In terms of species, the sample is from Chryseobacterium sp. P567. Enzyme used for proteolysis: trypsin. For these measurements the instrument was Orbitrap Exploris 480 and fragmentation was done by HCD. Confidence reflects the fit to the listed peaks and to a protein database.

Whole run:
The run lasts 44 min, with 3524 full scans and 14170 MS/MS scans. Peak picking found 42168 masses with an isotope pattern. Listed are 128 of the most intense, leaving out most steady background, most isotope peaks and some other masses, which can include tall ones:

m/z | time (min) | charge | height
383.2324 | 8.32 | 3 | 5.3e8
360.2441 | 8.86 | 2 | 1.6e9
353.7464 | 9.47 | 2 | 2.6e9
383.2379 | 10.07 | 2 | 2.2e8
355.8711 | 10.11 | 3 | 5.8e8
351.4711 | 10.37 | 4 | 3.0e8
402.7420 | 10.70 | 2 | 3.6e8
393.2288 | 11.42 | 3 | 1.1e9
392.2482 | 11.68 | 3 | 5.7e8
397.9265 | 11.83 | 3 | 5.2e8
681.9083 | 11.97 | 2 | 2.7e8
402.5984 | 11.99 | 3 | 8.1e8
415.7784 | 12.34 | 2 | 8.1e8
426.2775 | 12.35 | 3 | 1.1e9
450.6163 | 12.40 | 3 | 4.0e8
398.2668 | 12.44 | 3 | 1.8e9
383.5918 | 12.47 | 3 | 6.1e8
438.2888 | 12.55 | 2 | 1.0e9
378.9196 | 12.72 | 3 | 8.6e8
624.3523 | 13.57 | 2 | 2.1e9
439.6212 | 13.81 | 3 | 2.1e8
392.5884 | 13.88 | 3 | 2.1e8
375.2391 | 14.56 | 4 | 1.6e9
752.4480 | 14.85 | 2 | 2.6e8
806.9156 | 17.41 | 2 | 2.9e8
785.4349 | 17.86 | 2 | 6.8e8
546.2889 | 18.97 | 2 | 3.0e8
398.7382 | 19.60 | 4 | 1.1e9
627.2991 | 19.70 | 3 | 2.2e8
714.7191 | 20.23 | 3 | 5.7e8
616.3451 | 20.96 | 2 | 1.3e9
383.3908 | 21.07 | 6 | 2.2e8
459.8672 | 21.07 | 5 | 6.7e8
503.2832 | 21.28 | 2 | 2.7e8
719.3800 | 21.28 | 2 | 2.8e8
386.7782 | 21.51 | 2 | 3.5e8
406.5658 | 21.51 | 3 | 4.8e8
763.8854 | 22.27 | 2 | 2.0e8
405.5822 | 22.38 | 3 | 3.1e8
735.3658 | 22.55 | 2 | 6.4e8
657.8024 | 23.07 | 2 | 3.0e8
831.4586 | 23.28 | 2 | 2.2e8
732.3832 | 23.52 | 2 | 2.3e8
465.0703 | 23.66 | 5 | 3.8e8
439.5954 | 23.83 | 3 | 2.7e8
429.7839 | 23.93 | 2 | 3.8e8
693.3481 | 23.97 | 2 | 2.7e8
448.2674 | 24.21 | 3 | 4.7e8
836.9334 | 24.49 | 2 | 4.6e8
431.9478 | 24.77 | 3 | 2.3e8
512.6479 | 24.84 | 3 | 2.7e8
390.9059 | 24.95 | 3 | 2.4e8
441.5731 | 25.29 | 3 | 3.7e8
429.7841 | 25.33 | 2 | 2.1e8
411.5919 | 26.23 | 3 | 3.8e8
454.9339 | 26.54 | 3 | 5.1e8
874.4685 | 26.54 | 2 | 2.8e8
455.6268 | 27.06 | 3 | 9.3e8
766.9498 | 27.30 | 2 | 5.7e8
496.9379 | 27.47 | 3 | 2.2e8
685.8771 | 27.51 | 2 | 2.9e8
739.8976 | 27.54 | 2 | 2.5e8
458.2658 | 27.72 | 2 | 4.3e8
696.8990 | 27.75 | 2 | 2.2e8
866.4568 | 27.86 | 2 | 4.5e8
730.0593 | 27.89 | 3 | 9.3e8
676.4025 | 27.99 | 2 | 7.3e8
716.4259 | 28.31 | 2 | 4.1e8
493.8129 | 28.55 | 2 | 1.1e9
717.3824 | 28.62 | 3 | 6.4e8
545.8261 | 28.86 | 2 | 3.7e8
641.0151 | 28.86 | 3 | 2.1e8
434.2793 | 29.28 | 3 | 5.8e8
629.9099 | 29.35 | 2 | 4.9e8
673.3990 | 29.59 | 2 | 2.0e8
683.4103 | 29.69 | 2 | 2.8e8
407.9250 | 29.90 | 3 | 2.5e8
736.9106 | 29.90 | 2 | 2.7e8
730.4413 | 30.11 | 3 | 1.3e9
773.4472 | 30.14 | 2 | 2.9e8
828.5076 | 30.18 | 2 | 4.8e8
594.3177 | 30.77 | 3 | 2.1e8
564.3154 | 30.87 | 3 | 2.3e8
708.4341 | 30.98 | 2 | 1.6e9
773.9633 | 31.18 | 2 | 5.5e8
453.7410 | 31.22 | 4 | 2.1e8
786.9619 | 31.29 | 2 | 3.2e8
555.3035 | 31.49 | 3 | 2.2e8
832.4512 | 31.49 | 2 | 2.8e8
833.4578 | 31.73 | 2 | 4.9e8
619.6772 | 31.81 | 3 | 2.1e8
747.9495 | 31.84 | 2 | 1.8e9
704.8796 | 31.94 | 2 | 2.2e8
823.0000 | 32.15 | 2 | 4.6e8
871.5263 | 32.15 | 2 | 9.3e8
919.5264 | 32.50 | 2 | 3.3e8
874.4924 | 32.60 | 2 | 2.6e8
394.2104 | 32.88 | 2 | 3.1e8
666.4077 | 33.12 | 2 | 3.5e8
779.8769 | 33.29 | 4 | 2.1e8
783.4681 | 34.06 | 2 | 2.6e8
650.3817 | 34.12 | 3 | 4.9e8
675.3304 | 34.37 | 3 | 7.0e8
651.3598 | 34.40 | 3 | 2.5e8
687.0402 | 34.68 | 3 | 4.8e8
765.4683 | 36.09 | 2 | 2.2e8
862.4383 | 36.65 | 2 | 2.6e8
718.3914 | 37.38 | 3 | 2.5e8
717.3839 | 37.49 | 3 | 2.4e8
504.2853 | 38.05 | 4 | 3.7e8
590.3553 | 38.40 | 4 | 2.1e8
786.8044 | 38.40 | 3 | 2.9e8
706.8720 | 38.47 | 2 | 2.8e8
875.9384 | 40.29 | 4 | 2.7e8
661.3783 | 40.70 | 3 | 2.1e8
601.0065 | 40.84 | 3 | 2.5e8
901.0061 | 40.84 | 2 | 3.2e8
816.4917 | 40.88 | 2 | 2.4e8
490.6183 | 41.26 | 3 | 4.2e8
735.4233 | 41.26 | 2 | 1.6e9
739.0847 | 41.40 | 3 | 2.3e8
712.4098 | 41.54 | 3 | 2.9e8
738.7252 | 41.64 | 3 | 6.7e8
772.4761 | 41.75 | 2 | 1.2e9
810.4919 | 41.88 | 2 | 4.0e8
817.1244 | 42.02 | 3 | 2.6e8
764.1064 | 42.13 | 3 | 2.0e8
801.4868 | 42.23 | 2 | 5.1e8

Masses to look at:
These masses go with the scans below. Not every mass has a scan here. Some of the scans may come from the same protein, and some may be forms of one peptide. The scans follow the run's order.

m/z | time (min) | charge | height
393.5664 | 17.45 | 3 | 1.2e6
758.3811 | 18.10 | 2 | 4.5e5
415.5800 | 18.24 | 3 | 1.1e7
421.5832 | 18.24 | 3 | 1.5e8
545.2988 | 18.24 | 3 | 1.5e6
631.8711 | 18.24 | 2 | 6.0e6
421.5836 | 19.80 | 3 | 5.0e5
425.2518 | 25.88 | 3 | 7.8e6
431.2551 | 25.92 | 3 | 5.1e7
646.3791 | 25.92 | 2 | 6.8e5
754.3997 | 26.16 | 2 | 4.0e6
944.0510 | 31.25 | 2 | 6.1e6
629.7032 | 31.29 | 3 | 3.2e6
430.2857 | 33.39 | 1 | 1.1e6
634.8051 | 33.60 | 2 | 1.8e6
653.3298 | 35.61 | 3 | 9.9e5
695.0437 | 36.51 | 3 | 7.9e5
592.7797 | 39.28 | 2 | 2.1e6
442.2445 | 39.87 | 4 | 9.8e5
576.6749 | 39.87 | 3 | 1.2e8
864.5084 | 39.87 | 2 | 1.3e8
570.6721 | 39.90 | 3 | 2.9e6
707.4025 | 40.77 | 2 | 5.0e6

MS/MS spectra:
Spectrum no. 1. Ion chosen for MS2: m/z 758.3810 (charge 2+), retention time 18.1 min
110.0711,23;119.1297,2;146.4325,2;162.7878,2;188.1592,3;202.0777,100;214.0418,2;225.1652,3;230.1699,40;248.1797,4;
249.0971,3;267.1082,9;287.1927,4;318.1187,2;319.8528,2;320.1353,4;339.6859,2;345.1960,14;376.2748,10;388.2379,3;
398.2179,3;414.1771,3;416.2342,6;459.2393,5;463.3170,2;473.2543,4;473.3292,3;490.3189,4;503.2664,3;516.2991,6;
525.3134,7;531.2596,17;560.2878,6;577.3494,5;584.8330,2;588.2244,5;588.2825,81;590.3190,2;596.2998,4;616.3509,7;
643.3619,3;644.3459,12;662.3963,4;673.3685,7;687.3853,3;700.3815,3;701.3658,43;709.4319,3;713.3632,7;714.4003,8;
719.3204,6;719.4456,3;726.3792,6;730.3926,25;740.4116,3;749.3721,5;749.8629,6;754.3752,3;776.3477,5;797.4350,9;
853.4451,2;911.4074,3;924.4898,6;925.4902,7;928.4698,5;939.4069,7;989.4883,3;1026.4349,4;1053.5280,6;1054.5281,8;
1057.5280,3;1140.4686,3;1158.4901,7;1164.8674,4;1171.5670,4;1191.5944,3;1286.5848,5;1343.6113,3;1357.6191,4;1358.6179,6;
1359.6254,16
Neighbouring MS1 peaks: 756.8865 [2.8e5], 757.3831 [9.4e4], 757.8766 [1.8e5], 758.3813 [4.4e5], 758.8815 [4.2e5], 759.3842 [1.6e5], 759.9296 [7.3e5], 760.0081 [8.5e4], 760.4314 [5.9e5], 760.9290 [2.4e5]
Call: (+229.16)-DNEMGYSNK(+229.16) (confidence 0.99)
From: Glyceraldehyde-3-phosphate dehydrogenase (gap, A0A411DKE2, Chryseobacterium indologenes)
Assignments: 588.2825 b3 | 230.1699 tag ion | 345.1960 b1 | 376.2748 y1 | 797.4350 y5 | 939.4069 b6 | 719.3204 b4 | 749.8629 prec-NH3++ | 560.2878 a3 | 577.3494 y3 | 459.2393 b2 | 749.3721 prec-H2O++ | 776.3477 b5 | 928.4698 y6 | 1171.5670 y8 | 490.3189 y2 | 1026.4349 b7 | 911.4074 a6 | 1140.4686 b8 | 740.4116 y4 | 1057.5280 y7

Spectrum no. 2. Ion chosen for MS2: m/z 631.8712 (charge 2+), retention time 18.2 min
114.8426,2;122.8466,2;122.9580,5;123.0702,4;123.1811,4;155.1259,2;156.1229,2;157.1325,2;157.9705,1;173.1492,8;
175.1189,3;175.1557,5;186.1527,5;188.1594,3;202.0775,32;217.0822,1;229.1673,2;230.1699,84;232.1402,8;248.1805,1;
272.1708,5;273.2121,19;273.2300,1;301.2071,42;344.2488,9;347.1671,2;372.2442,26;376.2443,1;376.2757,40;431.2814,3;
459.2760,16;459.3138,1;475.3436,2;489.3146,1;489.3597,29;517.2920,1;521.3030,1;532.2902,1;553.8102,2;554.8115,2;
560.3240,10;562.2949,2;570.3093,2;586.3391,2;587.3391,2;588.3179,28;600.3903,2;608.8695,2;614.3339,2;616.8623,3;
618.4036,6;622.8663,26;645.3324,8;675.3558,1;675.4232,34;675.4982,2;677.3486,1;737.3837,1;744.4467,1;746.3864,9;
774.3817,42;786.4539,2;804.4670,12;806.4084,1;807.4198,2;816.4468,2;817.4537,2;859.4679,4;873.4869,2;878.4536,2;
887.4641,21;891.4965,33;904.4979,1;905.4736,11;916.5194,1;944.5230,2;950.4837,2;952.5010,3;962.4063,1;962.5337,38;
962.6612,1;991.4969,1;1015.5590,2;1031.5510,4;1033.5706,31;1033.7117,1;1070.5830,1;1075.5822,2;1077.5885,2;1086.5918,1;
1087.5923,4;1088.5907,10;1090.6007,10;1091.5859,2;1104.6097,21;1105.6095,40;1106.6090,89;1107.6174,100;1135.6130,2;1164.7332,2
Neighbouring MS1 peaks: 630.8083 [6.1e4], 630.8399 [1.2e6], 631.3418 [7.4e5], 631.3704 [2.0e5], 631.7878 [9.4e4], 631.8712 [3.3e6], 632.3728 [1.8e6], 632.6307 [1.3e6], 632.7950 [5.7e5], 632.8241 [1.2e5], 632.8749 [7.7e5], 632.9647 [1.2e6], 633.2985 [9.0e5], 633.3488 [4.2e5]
Call: (+229.16)-AASEGELK(+229.16) (confidence 0.99)
From: Glyceraldehyde-3-phosphate dehydrogenase (gap, A0A411DKE2, Chryseobacterium indologenes)
Assignments: 230.1699 tag ion | 301.2071 b1 | 774.3817 b6 | 376.2757 y1 | 962.5337 y7 | 675.4232 y4 | 891.4965 y6 | 489.3597 y2 | 588.3179 b4 | 372.2442 b2 | 622.8663 prec-H2O++ | 887.4641 b7 | 273.2121 a1 | 459.2760 b3 | 804.4670 y5 | 560.3240 a4 | 344.2488 a2 | 746.3864 a6 | 618.4036 y3 | 859.4679 a7 | 431.2814 a3 | 786.4539 y5-H2O | 944.5230 y7-H2O | 570.3093 b4-H2O | 600.3903 y3-H2O | 873.4869 y6-H2O | 217.0822 internal-SE

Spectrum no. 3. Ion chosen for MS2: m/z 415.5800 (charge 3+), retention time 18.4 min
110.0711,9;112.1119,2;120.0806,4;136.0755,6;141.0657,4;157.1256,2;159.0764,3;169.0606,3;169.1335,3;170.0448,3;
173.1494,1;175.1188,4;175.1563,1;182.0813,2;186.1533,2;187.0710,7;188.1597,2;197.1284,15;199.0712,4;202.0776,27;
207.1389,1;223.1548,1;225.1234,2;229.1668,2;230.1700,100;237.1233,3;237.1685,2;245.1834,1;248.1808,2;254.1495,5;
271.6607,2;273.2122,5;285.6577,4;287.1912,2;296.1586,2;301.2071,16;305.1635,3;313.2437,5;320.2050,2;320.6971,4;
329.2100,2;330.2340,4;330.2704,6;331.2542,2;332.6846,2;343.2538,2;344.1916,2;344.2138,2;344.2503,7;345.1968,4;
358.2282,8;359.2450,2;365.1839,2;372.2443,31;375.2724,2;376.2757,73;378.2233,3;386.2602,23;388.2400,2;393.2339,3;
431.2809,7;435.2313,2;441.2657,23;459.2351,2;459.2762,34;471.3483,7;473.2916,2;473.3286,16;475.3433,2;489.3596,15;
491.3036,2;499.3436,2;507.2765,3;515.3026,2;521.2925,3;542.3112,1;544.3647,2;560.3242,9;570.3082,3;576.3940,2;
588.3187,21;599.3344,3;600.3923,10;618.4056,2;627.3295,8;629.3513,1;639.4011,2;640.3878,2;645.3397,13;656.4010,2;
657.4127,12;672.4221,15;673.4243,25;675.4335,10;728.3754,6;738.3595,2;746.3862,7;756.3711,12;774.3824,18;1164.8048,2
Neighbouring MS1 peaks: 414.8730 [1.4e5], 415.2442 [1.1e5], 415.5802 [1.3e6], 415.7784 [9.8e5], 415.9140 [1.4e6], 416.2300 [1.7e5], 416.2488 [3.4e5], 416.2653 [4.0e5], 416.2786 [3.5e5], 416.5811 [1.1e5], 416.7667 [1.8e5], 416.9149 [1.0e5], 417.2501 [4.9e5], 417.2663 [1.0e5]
Call: no confident match

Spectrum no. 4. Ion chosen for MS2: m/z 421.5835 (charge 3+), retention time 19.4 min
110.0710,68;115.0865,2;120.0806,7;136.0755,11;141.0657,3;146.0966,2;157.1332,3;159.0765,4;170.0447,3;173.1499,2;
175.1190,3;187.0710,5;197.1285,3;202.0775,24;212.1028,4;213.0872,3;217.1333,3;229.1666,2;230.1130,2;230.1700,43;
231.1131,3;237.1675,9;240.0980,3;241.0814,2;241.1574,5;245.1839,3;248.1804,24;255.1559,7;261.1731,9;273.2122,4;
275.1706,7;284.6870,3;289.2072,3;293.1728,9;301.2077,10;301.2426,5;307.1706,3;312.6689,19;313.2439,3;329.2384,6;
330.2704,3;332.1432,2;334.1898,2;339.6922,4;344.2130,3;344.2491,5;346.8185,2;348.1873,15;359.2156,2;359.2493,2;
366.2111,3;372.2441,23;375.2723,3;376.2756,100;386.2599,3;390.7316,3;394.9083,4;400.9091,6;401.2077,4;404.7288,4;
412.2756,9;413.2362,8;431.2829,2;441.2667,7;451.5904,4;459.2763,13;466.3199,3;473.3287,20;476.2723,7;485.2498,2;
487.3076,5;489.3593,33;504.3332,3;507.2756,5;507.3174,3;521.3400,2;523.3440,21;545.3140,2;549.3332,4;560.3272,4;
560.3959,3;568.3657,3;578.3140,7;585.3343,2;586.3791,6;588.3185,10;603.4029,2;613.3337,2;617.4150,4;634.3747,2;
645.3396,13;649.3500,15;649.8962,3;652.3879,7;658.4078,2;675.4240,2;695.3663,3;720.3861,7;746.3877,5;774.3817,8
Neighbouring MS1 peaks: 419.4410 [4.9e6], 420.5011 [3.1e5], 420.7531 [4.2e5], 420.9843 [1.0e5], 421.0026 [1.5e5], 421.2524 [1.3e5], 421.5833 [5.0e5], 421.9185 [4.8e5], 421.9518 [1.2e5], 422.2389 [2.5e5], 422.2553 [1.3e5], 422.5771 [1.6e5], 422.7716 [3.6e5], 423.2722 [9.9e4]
The same neutral mass as scan 2, at another charge. The peaks in common include scan 2's b1, b2, b3, b4, b6, y1, y2 and y4.
Call: (+229.16)-AASEGELK(+229.16) (confidence 0.99)
From: Glyceraldehyde-3-phosphate dehydrogenase (gap, A0A411DKE2, Chryseobacterium indologenes)
Assignments: 376.2756 y1 | 230.1700 tag ion | 489.3593 y2 | 372.2441 b2 | 645.3396 b5 | 459.2763 b3 | 588.3185 b4 | 301.2077 b1 | 774.3817 b6 | 441.2667 b3-H2O | 344.2491 a2 | 746.3877 a6 | 273.2122 a1 | 560.3272 a4 | 245.1839 y2++ | 359.2493 y1-NH3 | 675.4240 y4 | 431.2829 a3

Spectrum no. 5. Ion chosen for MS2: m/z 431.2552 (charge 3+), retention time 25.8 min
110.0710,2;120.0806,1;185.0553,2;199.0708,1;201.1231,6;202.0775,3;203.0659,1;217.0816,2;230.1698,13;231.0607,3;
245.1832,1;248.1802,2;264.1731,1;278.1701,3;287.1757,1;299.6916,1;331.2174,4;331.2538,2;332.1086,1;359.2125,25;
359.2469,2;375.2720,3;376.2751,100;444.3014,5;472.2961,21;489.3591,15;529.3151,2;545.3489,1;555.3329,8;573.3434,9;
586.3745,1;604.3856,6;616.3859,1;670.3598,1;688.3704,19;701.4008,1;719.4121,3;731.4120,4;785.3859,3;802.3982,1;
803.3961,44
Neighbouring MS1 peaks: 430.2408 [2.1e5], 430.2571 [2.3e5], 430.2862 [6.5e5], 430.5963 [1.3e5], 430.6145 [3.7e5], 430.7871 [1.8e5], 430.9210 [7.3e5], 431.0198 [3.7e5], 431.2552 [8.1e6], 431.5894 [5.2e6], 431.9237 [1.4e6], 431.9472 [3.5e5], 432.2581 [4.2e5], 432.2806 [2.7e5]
Call: (+229.16)-ELTDDIK(+229.16) (confidence 0.99)
From: Glyceraldehyde-3-phosphate dehydrogenase (gap, A0A411DKE2, Chryseobacterium indologenes)
Assignments: 376.2751 y1 | 803.3961 b5 | 359.2125 b1 | 472.2961 b2 | 688.3704 b4 | 489.3591 y2 | 230.1698 tag ion | 573.3434 b3 | 555.3329 b3-H2O | 604.3856 y3 | 444.3014 a2 | 331.2174 a1 | 785.3859 b5-H2O | 719.4121 y4 | 231.0607 internal-DD | 359.2469 y1-NH3 | 217.0816 internal-TD | 245.1832 y2++ | 701.4008 y4-H2O | 199.0708 internal-TD-H2O | 545.3489 a3 | 203.0659 internal-DD-CO | 586.3745 y3-H2O | 332.1086 internal-TDD | 670.3598 b4-H2O

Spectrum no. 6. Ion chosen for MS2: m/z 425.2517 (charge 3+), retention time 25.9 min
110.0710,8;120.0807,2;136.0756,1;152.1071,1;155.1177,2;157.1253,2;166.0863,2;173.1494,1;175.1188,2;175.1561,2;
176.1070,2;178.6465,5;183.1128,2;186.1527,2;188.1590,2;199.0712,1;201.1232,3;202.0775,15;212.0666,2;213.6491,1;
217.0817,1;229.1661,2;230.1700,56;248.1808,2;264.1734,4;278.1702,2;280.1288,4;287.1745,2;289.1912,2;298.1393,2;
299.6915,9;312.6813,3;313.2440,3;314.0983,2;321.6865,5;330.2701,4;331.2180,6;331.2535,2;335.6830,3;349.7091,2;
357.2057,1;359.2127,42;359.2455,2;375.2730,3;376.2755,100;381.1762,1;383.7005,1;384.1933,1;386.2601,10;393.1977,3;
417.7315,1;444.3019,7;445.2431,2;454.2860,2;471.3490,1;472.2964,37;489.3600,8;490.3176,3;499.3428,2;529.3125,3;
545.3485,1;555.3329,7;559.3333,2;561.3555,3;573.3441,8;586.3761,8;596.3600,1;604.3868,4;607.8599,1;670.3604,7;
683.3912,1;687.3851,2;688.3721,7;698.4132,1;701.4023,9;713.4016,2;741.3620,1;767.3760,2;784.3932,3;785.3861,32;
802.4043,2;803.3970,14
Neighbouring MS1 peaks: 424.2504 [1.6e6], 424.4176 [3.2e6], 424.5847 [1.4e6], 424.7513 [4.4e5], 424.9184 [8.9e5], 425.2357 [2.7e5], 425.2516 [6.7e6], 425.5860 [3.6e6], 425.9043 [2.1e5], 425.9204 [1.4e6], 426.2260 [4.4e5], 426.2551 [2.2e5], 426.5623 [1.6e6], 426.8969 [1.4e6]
Compared with scan 5, the neutral mass is about 18.01 Da lighter. Recurring here: that scan's b1, b2, b3, b4, y1 and y2. Moved by the same mass: scan 5's b5 to 785.3861, y3 to 586.3761, y4 to 701.4023.
Call: (+229.16)-ELTDD(-18.01)IK(+229.16) (confidence 0.65) or (+229.16)-ELTD(-18.01)DIK(+229.16) (confidence 0.25)
From: Glyceraldehyde-3-phosphate dehydrogenase (gap, A0A411DKE2, Chryseobacterium indologenes)
Assignments for the first candidate: 376.2755 y1 | 230.1700 tag ion | 359.2127 b1 | 472.2964 b2 | 785.3861 b5 | 701.4023 y4 | 586.3761 y3 | 573.3441 b3 | 489.3600 y2 | 444.3019 a2 | 670.3604 b4-H2O | 555.3329 b3-H2O | 688.3721 b4 | 331.2180 a1 | 359.2455 y1-NH3 | 454.2860 b2-H2O | 767.3760 b5-H2O | 314.0983 internal-TDD(-18.01) | 199.0712 internal-TD-H2O | 217.0817 internal-TD | 545.3485 a3 | 471.3490 y2-H2O | 683.3912 y4-H2O

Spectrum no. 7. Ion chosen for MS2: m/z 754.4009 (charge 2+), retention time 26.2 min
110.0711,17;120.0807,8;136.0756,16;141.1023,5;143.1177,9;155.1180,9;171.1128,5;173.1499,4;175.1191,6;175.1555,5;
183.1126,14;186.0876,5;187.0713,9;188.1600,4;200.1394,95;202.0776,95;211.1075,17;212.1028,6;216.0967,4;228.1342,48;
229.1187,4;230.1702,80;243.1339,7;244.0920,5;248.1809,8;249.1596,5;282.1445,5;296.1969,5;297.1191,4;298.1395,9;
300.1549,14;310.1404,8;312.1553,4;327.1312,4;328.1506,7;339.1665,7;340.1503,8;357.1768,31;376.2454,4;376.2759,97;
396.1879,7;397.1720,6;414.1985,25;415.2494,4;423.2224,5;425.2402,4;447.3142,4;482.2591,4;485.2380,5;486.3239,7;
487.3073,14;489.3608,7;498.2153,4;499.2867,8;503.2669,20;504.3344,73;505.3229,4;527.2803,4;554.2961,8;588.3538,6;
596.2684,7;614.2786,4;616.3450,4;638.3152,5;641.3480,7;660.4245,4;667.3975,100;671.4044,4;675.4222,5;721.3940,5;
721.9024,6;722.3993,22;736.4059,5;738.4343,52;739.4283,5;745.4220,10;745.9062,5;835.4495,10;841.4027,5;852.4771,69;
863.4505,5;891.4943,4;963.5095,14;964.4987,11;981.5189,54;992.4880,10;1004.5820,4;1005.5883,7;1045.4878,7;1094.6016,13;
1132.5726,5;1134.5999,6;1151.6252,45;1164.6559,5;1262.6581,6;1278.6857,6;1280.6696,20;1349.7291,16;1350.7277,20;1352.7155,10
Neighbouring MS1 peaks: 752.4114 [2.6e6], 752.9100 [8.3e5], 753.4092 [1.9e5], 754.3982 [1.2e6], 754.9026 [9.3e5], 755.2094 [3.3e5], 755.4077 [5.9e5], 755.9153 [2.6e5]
Call: NLEGLENAYQK(+229.16) (confidence 0.99)
From: a variant or close relative of Alanine--tRNA ligase (alaS, A0AAJ1VKA2, Chryseobacterium gambrini)
Assignments: 667.3975 y3 | 376.2759 y1 | 200.1394 a2 | 230.1702 tag ion | 504.3344 y2 | 852.4771 y5 | 981.5189 y6 | 738.4343 y4 | 228.1342 b2 | 1151.6252 y8 | 357.1768 b3 | 414.1985 b4 | 1280.6696 y9 | 211.1075 b2-NH3 | 136.0756 Y immonium | 300.1549 internal-LEG | 963.5095 y6-H2O | 487.3073 y2-NH3 | 1094.6016 y7 | 964.4987 y6-NH3 | 835.4495 y5-NH3 | 187.0713 internal-EG | 143.1177 internal-GL-CO | 499.2867 a5 | 340.1503 b3-NH3 | 486.3239 y2-H2O | 243.1339 internal-LE | 339.1665 b3-H2O | 396.1879 b4-H2O | 1134.5999 y8-NH3 | 1262.6581 y9-H2O | 397.1720 b4-NH3 | 282.1445 internal-LEG-H2O | 171.1128 internal-GL | 244.0920 internal-EN | 841.4027 b8 | 186.0876 internal-NA | 638.3152 b6-H2O | 216.0967 internal-EN-CO | 482.2591 y6-H2O++ | 527.2803 b5

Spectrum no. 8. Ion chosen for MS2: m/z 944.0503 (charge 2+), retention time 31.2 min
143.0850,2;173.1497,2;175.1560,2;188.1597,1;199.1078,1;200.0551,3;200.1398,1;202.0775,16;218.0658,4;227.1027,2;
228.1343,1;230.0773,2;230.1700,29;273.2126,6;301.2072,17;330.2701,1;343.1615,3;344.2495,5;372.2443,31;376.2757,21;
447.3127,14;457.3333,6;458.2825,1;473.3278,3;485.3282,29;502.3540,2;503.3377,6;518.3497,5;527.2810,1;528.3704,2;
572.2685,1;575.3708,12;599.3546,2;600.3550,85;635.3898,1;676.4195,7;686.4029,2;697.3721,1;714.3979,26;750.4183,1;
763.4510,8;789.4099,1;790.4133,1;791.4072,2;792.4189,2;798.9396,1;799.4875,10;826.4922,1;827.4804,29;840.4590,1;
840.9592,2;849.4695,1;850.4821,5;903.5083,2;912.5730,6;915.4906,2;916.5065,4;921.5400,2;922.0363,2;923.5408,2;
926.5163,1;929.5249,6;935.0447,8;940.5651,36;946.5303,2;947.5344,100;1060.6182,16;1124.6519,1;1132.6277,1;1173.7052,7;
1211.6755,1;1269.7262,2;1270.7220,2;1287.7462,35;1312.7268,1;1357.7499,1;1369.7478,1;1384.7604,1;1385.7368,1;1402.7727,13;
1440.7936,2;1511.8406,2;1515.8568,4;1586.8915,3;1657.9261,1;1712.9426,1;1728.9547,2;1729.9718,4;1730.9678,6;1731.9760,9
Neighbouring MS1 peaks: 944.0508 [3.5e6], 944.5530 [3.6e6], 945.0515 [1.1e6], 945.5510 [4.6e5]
Call: (+229.16)-AALN(+0.98)NIIPSSTGAAK(+229.16) (confidence 0.99)
From: Glyceraldehyde-3-phosphate dehydrogenase (gap, A0A411DKE2, Chryseobacterium indologenes)
Assignments: 947.5344 y8 | 600.3550 b4 | 940.5651 b7 | 1287.7462 y11 | 372.2443 b2 | 827.4804 b6 | 485.3282 b3 | 230.1700 tag ion | 714.3979 b5 | 376.2757 y1 | 301.2072 b1 | 1060.6182 y9 | 447.3127 y2 | 1402.7727 y12 | 575.3708 y4 | 799.4875 a6 | 763.4510 y6 | 935.0447 prec-H2O++ | 676.4195 y5 | 1173.7052 y10 | 457.3333 a3 | 912.5730 a7 | 929.5249 y8-H2O | 273.2126 a1 | 344.2495 a2 | 850.4821 y7 | 518.3497 y3 | 1515.8568 y13 | 343.1615 internal-LN(+0.98)N | 1586.8915 y14 | 1440.7936 b13 | 1270.7220 y11-NH3 | 1269.7262 y11-H2O | 923.5408 b7-NH3 | 230.0773 internal-N(+0.98)N | 686.4029 a5 | 1369.7478 b12 | 228.1343 internal-NI | 1312.7268 b11 | 697.3721 b5-NH3 | 1385.7368 y12-NH3 | 1384.7604 y12-H2O | 1124.6519 b9 | 1211.6755 b10 | 200.1398 internal-NI-CO

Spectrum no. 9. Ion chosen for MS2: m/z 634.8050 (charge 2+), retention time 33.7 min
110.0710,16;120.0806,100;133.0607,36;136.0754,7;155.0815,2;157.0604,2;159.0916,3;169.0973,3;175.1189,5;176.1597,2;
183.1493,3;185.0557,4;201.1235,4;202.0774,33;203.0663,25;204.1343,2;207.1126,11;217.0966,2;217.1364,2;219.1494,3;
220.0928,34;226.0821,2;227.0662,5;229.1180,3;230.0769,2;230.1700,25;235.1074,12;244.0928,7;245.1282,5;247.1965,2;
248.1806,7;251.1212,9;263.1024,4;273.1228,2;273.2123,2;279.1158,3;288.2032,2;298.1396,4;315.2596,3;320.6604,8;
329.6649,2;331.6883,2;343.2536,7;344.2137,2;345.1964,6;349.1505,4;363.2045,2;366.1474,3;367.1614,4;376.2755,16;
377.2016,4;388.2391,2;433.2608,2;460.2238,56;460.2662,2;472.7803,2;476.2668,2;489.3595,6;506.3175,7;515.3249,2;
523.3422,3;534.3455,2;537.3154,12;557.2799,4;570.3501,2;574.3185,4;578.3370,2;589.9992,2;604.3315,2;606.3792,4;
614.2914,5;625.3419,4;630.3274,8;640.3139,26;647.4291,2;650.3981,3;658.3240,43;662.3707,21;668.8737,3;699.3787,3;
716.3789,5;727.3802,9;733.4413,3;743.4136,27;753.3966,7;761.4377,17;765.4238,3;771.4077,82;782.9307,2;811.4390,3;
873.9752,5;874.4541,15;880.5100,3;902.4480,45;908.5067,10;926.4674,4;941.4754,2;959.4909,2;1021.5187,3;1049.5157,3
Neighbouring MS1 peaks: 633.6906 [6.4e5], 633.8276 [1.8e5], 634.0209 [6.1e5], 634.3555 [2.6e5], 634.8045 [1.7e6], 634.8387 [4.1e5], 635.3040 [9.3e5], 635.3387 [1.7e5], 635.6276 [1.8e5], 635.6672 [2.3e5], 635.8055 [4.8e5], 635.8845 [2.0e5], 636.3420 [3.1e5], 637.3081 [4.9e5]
Call: (+229.16)-DDPTLMFSN (confidence 0.99)
From: Alanine--tRNA ligase (alaS, A0AAJ1VKA2, Chryseobacterium gambrini)
Assignments: 120.0806 F immonium | 771.4077 b5 | 460.2238 b2 | 902.4480 b6 | 658.3240 b4 | 133.0607 y1 | 220.0928 y2 | 743.4136 a5 | 640.3139 b4-H2O | 203.0663 y2-NH3 | 230.1700 tag ion | 874.4541 a6 | 235.1074 internal-FS | 207.1126 internal-FS-CO | 251.1212 internal-MF-CO | 630.3274 a4 | 753.3966 b5-H2O | 345.1964 b1 | 557.2799 b3 | 349.1505 y3-H2O | 367.1614 y3 | 1021.5187 a7 | 279.1158 internal-MF | 366.1474 internal-MFS | 1049.5157 b7 | 217.0966 internal-FS-H2O

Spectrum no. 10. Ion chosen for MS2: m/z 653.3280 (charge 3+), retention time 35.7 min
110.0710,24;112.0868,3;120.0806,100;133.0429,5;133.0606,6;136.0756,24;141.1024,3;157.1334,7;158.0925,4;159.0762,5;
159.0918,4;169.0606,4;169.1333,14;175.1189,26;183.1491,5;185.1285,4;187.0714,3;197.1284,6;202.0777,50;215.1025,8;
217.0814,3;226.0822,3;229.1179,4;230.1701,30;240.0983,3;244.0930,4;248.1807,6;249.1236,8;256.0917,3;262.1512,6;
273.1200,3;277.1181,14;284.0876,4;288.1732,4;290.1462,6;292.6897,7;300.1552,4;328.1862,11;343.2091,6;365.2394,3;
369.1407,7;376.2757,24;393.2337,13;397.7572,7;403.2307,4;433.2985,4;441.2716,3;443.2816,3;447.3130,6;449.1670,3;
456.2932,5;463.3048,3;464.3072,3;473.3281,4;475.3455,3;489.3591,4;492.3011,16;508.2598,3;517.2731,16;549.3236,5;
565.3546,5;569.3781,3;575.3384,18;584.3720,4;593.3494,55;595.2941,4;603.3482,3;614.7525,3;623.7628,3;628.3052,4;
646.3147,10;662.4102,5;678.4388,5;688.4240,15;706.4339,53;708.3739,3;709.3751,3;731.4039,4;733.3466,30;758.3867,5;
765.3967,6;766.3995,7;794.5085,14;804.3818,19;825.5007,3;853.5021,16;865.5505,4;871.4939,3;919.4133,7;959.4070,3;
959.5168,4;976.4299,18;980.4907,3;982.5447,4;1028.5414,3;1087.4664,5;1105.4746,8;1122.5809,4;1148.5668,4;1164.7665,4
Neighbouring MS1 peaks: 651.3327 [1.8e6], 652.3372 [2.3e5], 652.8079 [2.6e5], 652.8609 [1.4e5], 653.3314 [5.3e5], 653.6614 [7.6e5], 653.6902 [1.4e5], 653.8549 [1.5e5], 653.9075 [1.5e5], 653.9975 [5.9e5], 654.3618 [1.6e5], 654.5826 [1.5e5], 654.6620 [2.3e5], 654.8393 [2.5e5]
Call: (+229.16)-YVTIFEGDASENLDR (confidence 0.99)
From: Alanine--tRNA ligase (alaS, A0AAJ1VKA2, Chryseobacterium gambrini)
Assignments: 120.0806 F immonium | 593.3494 b3 | 706.4339 b4 | 230.1701 tag ion | 733.3466 y6 | 175.1189 y1 | 136.0756 Y immonium | 804.3818 y7 | 575.3384 b3-H2O | 976.4299 y9 | 853.5021 b5 | 492.3011 b2 | 517.2731 y4 | 688.4240 b4-H2O | 277.1181 internal-FE | 393.2337 b1 | 646.3147 y5 | 249.1236 internal-FE-CO | 1105.4746 y10 | 919.4133 y8 | 290.1462 y2 | 159.0762 internal-AS | 678.4388 a4 | 565.3546 a3 | 1087.4664 y10-H2O | 244.0930 internal-EN | 169.0606 internal-EG-H2O | 158.0925 y1-NH3 | 982.5447 b6 | 403.2307 y3 | 628.3052 y5-H2O | 229.1179 internal-LD | 464.3072 a2 | 112.0868 R-NH3 immonium | 187.0714 internal-EG | 226.0822 internal-EN-H2O | 959.4070 y9-NH3 | 449.1670 internal-FEGD | 273.1200 y2-NH3 | 217.0814 internal-SE | 365.2394 a1

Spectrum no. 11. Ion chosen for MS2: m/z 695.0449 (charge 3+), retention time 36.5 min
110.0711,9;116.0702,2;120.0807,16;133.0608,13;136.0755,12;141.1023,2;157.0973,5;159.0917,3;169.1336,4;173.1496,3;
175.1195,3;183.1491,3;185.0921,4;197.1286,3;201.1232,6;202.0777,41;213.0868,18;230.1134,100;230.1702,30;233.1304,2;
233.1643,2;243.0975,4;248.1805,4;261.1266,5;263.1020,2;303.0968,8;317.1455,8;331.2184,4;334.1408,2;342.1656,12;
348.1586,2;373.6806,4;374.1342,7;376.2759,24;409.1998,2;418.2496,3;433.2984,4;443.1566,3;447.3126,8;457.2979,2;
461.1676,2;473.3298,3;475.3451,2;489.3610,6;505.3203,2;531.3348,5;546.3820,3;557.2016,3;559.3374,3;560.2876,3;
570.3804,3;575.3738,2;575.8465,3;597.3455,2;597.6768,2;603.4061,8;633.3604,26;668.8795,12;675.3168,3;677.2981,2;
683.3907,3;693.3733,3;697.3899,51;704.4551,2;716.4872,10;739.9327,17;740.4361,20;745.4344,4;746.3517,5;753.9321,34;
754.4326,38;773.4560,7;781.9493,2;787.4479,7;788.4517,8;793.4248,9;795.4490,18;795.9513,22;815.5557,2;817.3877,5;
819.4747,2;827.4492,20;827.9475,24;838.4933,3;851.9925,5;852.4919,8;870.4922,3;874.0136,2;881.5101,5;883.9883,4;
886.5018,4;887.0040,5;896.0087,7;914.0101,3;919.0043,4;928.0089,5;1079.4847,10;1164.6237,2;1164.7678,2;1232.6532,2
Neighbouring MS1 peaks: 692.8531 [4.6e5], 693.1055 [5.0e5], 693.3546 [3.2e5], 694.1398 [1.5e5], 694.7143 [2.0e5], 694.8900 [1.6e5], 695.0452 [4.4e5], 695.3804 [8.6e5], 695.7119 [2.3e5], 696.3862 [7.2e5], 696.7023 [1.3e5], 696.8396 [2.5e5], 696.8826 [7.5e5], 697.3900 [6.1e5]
Call: (+229.16)-TSIFDK(+229.16)DAGIM(+15.99)LSPN (confidence 0.99)
From: Glyceraldehyde-3-phosphate dehydrogenase (gap, A0A411DKE2, Chryseobacterium indologenes)
Assignments: 230.1134 y2 | 697.3899 b9++ | 754.4326 b10++ isotope | 753.9321 b10++ | 230.1702 tag ion | 633.3604 b7++ | 827.9475 b11++ isotope | 827.4492 b11++ | 213.0868 y2-NH3 | 120.0807 F immonium | 133.0608 y1 | 668.8795 b8++ | 793.4248 b5 | 317.1455 y3 | 531.3348 b3 | 331.2184 b1 | 883.9883 b12++ | 418.2496 b2 | 575.8465 b6++ | 348.1586 internal-M(+15.99)LS

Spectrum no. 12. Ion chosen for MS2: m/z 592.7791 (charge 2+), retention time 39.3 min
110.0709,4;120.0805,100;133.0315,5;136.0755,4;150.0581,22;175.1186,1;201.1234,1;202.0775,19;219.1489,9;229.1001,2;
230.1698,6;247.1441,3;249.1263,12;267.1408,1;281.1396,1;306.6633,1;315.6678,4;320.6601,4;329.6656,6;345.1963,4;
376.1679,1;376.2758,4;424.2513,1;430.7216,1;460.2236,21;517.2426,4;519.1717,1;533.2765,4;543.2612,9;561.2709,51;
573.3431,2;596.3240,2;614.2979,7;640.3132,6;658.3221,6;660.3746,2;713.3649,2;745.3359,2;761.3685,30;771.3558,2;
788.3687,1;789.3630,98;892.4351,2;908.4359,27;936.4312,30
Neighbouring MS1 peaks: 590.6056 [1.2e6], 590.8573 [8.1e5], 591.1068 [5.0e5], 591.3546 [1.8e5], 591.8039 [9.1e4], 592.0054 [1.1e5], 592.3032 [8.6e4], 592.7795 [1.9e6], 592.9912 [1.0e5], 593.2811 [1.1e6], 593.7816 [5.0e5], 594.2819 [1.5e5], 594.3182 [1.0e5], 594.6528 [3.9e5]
Call: (+229.16)-DDTPMFVM (confidence 0.99)
From: Glyceraldehyde-3-phosphate dehydrogenase (gap, A0A411DKE2, Chryseobacterium indologenes)
Assignments: 120.0805 F immonium | 789.3630 b5 | 561.2709 b3 | 936.4312 b6 | 761.3685 a5 | 908.4359 a6 | 150.0581 y1 | 460.2236 b2 | 249.1263 y2 | 543.2612 b3-H2O | 219.1489 internal-FV-CO | 658.3221 b4 | 230.1698 tag ion | 640.3132 b4-H2O | 533.2765 a3 | 345.1963 b1 | 247.1441 internal-FV | 229.1001 internal-PM | 771.3558 b5-H2O | 376.1679 internal-PMF

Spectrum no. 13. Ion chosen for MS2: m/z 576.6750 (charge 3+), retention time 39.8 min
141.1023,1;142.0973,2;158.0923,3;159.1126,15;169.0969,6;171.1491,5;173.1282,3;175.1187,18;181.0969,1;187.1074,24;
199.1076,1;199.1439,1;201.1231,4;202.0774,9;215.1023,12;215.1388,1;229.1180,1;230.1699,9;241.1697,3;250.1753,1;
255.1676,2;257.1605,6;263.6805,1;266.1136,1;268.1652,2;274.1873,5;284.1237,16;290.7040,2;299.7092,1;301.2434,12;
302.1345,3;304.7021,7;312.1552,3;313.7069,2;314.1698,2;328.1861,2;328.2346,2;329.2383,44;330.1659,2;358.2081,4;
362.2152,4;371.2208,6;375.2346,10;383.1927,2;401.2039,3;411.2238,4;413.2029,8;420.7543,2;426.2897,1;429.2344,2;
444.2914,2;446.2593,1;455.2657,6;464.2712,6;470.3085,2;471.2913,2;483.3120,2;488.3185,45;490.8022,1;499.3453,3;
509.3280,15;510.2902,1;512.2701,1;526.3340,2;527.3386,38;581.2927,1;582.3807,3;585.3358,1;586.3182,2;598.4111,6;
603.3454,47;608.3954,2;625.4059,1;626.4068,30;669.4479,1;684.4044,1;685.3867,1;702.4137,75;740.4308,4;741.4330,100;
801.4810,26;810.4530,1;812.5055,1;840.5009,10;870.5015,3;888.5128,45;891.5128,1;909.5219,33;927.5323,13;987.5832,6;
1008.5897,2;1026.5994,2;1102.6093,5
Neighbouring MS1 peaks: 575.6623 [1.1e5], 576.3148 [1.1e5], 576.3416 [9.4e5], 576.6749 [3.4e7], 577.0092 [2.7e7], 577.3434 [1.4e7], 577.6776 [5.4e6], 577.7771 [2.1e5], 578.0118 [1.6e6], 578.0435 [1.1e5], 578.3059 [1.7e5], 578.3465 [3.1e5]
Call: (+229.16)-VPTVDVSVVDLTVR (confidence 0.99)
From: Glyceraldehyde-3-phosphate dehydrogenase (gap, A0A411DKE2, Chryseobacterium indologenes)
Assignments: 741.4330 b5 | 702.4137 y6 | 603.3454 y5 | 888.5128 y8 | 488.3185 y4 | 329.2383 b1 | 527.3386 b3 | 909.5219 b7-H2O | 626.4068 b4 | 801.4810 y7 | 187.1074 internal-VS | 175.1187 y1 | 284.1237 internal-DVS-H2O | 159.1126 internal-VS-CO | 509.3280 b3-H2O | 927.5323 b7 | 215.1023 internal-VD | 301.2434 a1 | 375.2346 y3 | 840.5009 b6 | 230.1699 tag ion | 413.2029 internal-PTVD | 987.5832 y9 | 598.4111 a4 | 169.0969 internal-VS-H2O | 257.1605 y2-NH3 | 274.1873 y2 | 171.1491 internal-VV-CO | 1102.6093 y10 | 201.1231 internal-TV | 358.2081 y3-NH3 | 312.1552 internal-DLT-H2O | 173.1282 internal-TV-CO | 302.1345 internal-DVS | 870.5015 y8-H2O | 401.2039 internal-VDVS | 499.3453 a3 | 158.0923 y1-NH3 | 608.3954 b4-H2O | 330.1659 internal-DLT | 429.2344 internal-VDLT | 314.1698 internal-VDV | 328.1861 internal-VDL | 471.2913 y4-NH3 | 470.3085 y4-H2O | 586.3182 y5-NH3 | 1026.5994 b8 | 1008.5897 b8-H2O | 585.3358 y5-H2O | 199.1076 internal-PT | 229.1180 internal-DL | 199.1439 internal-VV | 684.4044 y6-H2O | 812.5055 a6 | 215.1388 internal-LT | 426.2897 b2 | 512.2701 internal-PTVDV | 181.0969 internal-PT-H2O | 685.3867 y6-NH3

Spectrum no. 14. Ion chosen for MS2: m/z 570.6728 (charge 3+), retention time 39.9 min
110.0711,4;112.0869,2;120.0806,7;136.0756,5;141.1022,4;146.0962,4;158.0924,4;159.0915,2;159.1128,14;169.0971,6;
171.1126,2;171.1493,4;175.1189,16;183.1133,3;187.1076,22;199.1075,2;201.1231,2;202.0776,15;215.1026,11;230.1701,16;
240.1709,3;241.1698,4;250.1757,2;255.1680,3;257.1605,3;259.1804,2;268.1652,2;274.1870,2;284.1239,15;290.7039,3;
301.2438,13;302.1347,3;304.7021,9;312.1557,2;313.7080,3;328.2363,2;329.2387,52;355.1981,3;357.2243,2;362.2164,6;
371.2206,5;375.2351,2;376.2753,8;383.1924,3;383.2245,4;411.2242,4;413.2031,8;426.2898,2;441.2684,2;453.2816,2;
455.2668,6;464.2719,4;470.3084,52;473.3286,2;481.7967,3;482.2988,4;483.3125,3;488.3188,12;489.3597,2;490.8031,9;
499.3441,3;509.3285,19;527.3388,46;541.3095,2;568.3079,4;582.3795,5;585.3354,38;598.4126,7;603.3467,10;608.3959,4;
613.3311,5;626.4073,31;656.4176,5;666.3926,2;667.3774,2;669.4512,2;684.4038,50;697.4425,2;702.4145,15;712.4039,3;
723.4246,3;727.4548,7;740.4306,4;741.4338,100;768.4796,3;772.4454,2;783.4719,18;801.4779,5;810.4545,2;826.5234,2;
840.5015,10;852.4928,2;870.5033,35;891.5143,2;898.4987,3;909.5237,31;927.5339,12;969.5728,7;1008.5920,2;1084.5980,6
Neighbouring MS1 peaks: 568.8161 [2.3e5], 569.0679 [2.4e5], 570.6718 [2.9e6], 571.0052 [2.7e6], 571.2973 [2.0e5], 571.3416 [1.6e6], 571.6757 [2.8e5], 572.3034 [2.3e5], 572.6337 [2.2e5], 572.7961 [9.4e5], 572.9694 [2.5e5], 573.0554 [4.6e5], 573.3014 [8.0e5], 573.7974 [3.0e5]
Call: no confident match

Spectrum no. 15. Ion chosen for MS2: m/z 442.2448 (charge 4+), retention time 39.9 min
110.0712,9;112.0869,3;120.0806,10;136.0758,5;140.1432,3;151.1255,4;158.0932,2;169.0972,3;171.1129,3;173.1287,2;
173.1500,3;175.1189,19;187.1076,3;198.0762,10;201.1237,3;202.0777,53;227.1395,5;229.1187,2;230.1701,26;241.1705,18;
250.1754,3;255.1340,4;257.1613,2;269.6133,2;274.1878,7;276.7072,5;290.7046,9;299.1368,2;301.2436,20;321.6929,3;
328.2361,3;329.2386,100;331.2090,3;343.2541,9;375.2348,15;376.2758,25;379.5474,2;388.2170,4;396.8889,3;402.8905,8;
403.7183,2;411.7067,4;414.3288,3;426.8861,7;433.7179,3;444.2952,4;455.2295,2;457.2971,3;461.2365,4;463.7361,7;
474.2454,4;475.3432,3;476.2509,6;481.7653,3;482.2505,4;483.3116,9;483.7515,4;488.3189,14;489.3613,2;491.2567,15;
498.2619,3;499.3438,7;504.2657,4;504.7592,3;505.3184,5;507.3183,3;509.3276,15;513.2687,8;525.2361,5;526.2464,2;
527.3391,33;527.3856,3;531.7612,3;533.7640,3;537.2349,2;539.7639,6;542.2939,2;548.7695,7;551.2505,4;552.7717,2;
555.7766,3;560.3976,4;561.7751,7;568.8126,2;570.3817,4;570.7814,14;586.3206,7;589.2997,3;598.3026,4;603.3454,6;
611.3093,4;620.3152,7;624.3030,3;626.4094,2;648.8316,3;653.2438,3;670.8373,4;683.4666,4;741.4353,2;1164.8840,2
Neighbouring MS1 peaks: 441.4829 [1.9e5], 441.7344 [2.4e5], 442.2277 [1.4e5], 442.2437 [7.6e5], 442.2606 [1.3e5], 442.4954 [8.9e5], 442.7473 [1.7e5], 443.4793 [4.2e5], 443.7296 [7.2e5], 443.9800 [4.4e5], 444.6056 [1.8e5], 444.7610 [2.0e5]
Against scan 13, the neutral mass is about 37.95 Da heavier. Recurring here: scan 13's b1, b3, b4, b5, y1, y2, y3 and y4.
Call: (+229.16)-VPTVDVSVVDLTVR and a calcium ion in place of two protons (+37.947 Da), position not fixed by the fragments (confidence 0.90)
From: Glyceraldehyde-3-phosphate dehydrogenase (gap, A0A411DKE2, Chryseobacterium indologenes)
Assignments: 329.2386 b1 | 527.3391 b3 | 230.1701 tag ion | 301.2436 a1 | 175.1189 y1 | 509.3276 b3-H2O | 375.2348 y3 | 570.7814 y10++ | 488.3189 y4 | 513.2687 y9++ | 463.7361 y8++ | 620.3152 y11++ | 274.1878 y2 | 561.7751 y10-H2O++ | 499.3438 a3 | 670.8373 y12++ | 411.7067 y7-NH3++ | 504.2657 y9-H2O++ | 611.3093 y11-H2O++ | 187.1076 internal-VS | 112.0869 R-NH3 immonium | 504.7592 y9-NH3++ | 201.1237 internal-TV | 169.0972 internal-VS-H2O | 257.1613 y2-NH3 | 741.4353 b5 | 173.1287 internal-TV-CO | 158.0932 y1-NH3 | 626.4094 b4

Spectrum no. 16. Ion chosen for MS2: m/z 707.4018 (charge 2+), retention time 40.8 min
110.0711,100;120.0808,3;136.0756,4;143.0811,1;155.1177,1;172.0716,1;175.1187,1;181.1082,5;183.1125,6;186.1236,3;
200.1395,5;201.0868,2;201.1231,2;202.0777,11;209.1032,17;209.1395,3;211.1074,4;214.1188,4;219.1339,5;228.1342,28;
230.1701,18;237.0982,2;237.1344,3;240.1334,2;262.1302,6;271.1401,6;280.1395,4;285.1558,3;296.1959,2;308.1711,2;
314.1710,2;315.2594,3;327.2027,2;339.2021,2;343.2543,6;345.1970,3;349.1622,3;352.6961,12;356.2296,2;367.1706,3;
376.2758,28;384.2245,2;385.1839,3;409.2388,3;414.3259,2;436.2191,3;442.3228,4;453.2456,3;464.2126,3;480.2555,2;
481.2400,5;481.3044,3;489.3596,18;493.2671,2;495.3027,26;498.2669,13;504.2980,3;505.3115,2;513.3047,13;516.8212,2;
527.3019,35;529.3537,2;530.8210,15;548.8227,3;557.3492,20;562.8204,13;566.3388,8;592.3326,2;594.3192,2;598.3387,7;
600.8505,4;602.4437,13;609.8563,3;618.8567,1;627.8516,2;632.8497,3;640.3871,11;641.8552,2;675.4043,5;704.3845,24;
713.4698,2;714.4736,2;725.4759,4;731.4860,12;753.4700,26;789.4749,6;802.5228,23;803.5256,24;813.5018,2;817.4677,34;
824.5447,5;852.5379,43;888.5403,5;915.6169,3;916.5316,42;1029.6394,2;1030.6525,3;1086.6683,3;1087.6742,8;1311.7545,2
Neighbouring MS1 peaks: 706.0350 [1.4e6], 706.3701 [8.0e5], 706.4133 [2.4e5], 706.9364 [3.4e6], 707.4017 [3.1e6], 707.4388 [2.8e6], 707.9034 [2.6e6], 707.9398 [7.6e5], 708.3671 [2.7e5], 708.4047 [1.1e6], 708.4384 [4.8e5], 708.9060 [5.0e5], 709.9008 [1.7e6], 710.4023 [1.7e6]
Call: (+229.16)-LVDM(+15.99)LVHAASL (confidence 0.99)
From: Glyceraldehyde-3-phosphate dehydrogenase (gap, A0A411DKE2, Chryseobacterium indologenes)
Assignments: 110.0711 H immonium | 852.5379 b6-CH4SO | 916.5316 b6 | 527.3019 b7++ | 817.4677 b5 | 753.4700 b5-CH4SO | 704.3845 b4 | 557.3492 b3 | 230.1701 tag ion | 562.8204 b8++ | 498.2669 y5 | 640.3871 b4-CH4SO | 598.3387 b9++ | 789.4749 a5 | 343.2543 b1 | 888.5403 a6 | 219.1339 y2 | 675.4043 prec-CH4SO++ | 280.1395 internal-HAA | 442.3228 b2 | 315.2594 a1 | 367.1706 internal-HAAS | 632.8497 b10-H2O++ | 641.8552 b10++ | 480.2555 y5-H2O | 529.3537 a3 | 414.3259 a2 | 308.1711 internal-VHA | 201.1231 y2-H2O

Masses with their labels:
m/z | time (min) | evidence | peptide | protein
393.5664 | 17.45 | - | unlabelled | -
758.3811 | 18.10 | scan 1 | (+229.16)-DNEMGYSNK(+229.16) | gap
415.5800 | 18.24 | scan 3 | unlabelled | -
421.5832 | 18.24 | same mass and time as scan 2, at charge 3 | (+229.16)-AASEGELK(+229.16) | gap
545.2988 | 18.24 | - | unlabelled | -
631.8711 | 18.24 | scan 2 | (+229.16)-AASEGELK(+229.16) | gap
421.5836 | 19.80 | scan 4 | (+229.16)-AASEGELK(+229.16) | gap
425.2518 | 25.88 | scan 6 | (+229.16)-ELTDD(-18.01)IK(+229.16) (site uncertain) | gap
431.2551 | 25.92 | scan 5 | (+229.16)-ELTDDIK(+229.16) | gap
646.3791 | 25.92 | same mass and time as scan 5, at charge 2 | (+229.16)-ELTDDIK(+229.16) | gap
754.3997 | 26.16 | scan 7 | NLEGLENAYQK(+229.16) | a variant or close relative of alaS
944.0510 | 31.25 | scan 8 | (+229.16)-AALN(+0.98)NIIPSSTGAAK(+229.16) | gap
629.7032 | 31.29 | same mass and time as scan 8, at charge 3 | (+229.16)-AALN(+0.98)NIIPSSTGAAK(+229.16) | gap
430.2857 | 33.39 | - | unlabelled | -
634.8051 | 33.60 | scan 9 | (+229.16)-DDPTLMFSN | alaS
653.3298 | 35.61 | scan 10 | (+229.16)-YVTIFEGDASENLDR | alaS
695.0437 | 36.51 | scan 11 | (+229.16)-TSIFDK(+229.16)DAGIM(+15.99)LSPN | gap
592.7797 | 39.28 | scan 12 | (+229.16)-DDTPMFVM | gap
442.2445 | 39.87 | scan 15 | (+229.16)-VPTVDVSVVDLTVR with a calcium ion in place of two protons (+37.947 Da); the site is not settled | gap
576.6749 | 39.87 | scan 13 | (+229.16)-VPTVDVSVVDLTVR | gap
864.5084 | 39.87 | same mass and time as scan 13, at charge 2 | (+229.16)-VPTVDVSVVDLTVR | gap
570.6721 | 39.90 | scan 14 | unlabelled | -
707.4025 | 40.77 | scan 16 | (+229.16)-LVDM(+15.99)LVHAASL | gap

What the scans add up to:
- Scans 1, 2, 4, 5, 6, 8, 11, 12, 13, 15 and 16: 8 peptides of Glyceraldehyde-3-phosphate dehydrogenase (gap, A0A411DKE2, Chryseobacterium indologenes). These scans cover residues 126-133, 139-145, 201-215, 235-248, 264-271, 292-306 and 315-334 of its 334 residues.
- Scans 7, 9 and 10: 3 peptides of Alanine--tRNA ligase (alaS, A0AAJ1VKA2, Chryseobacterium gambrini) or of its close relatives.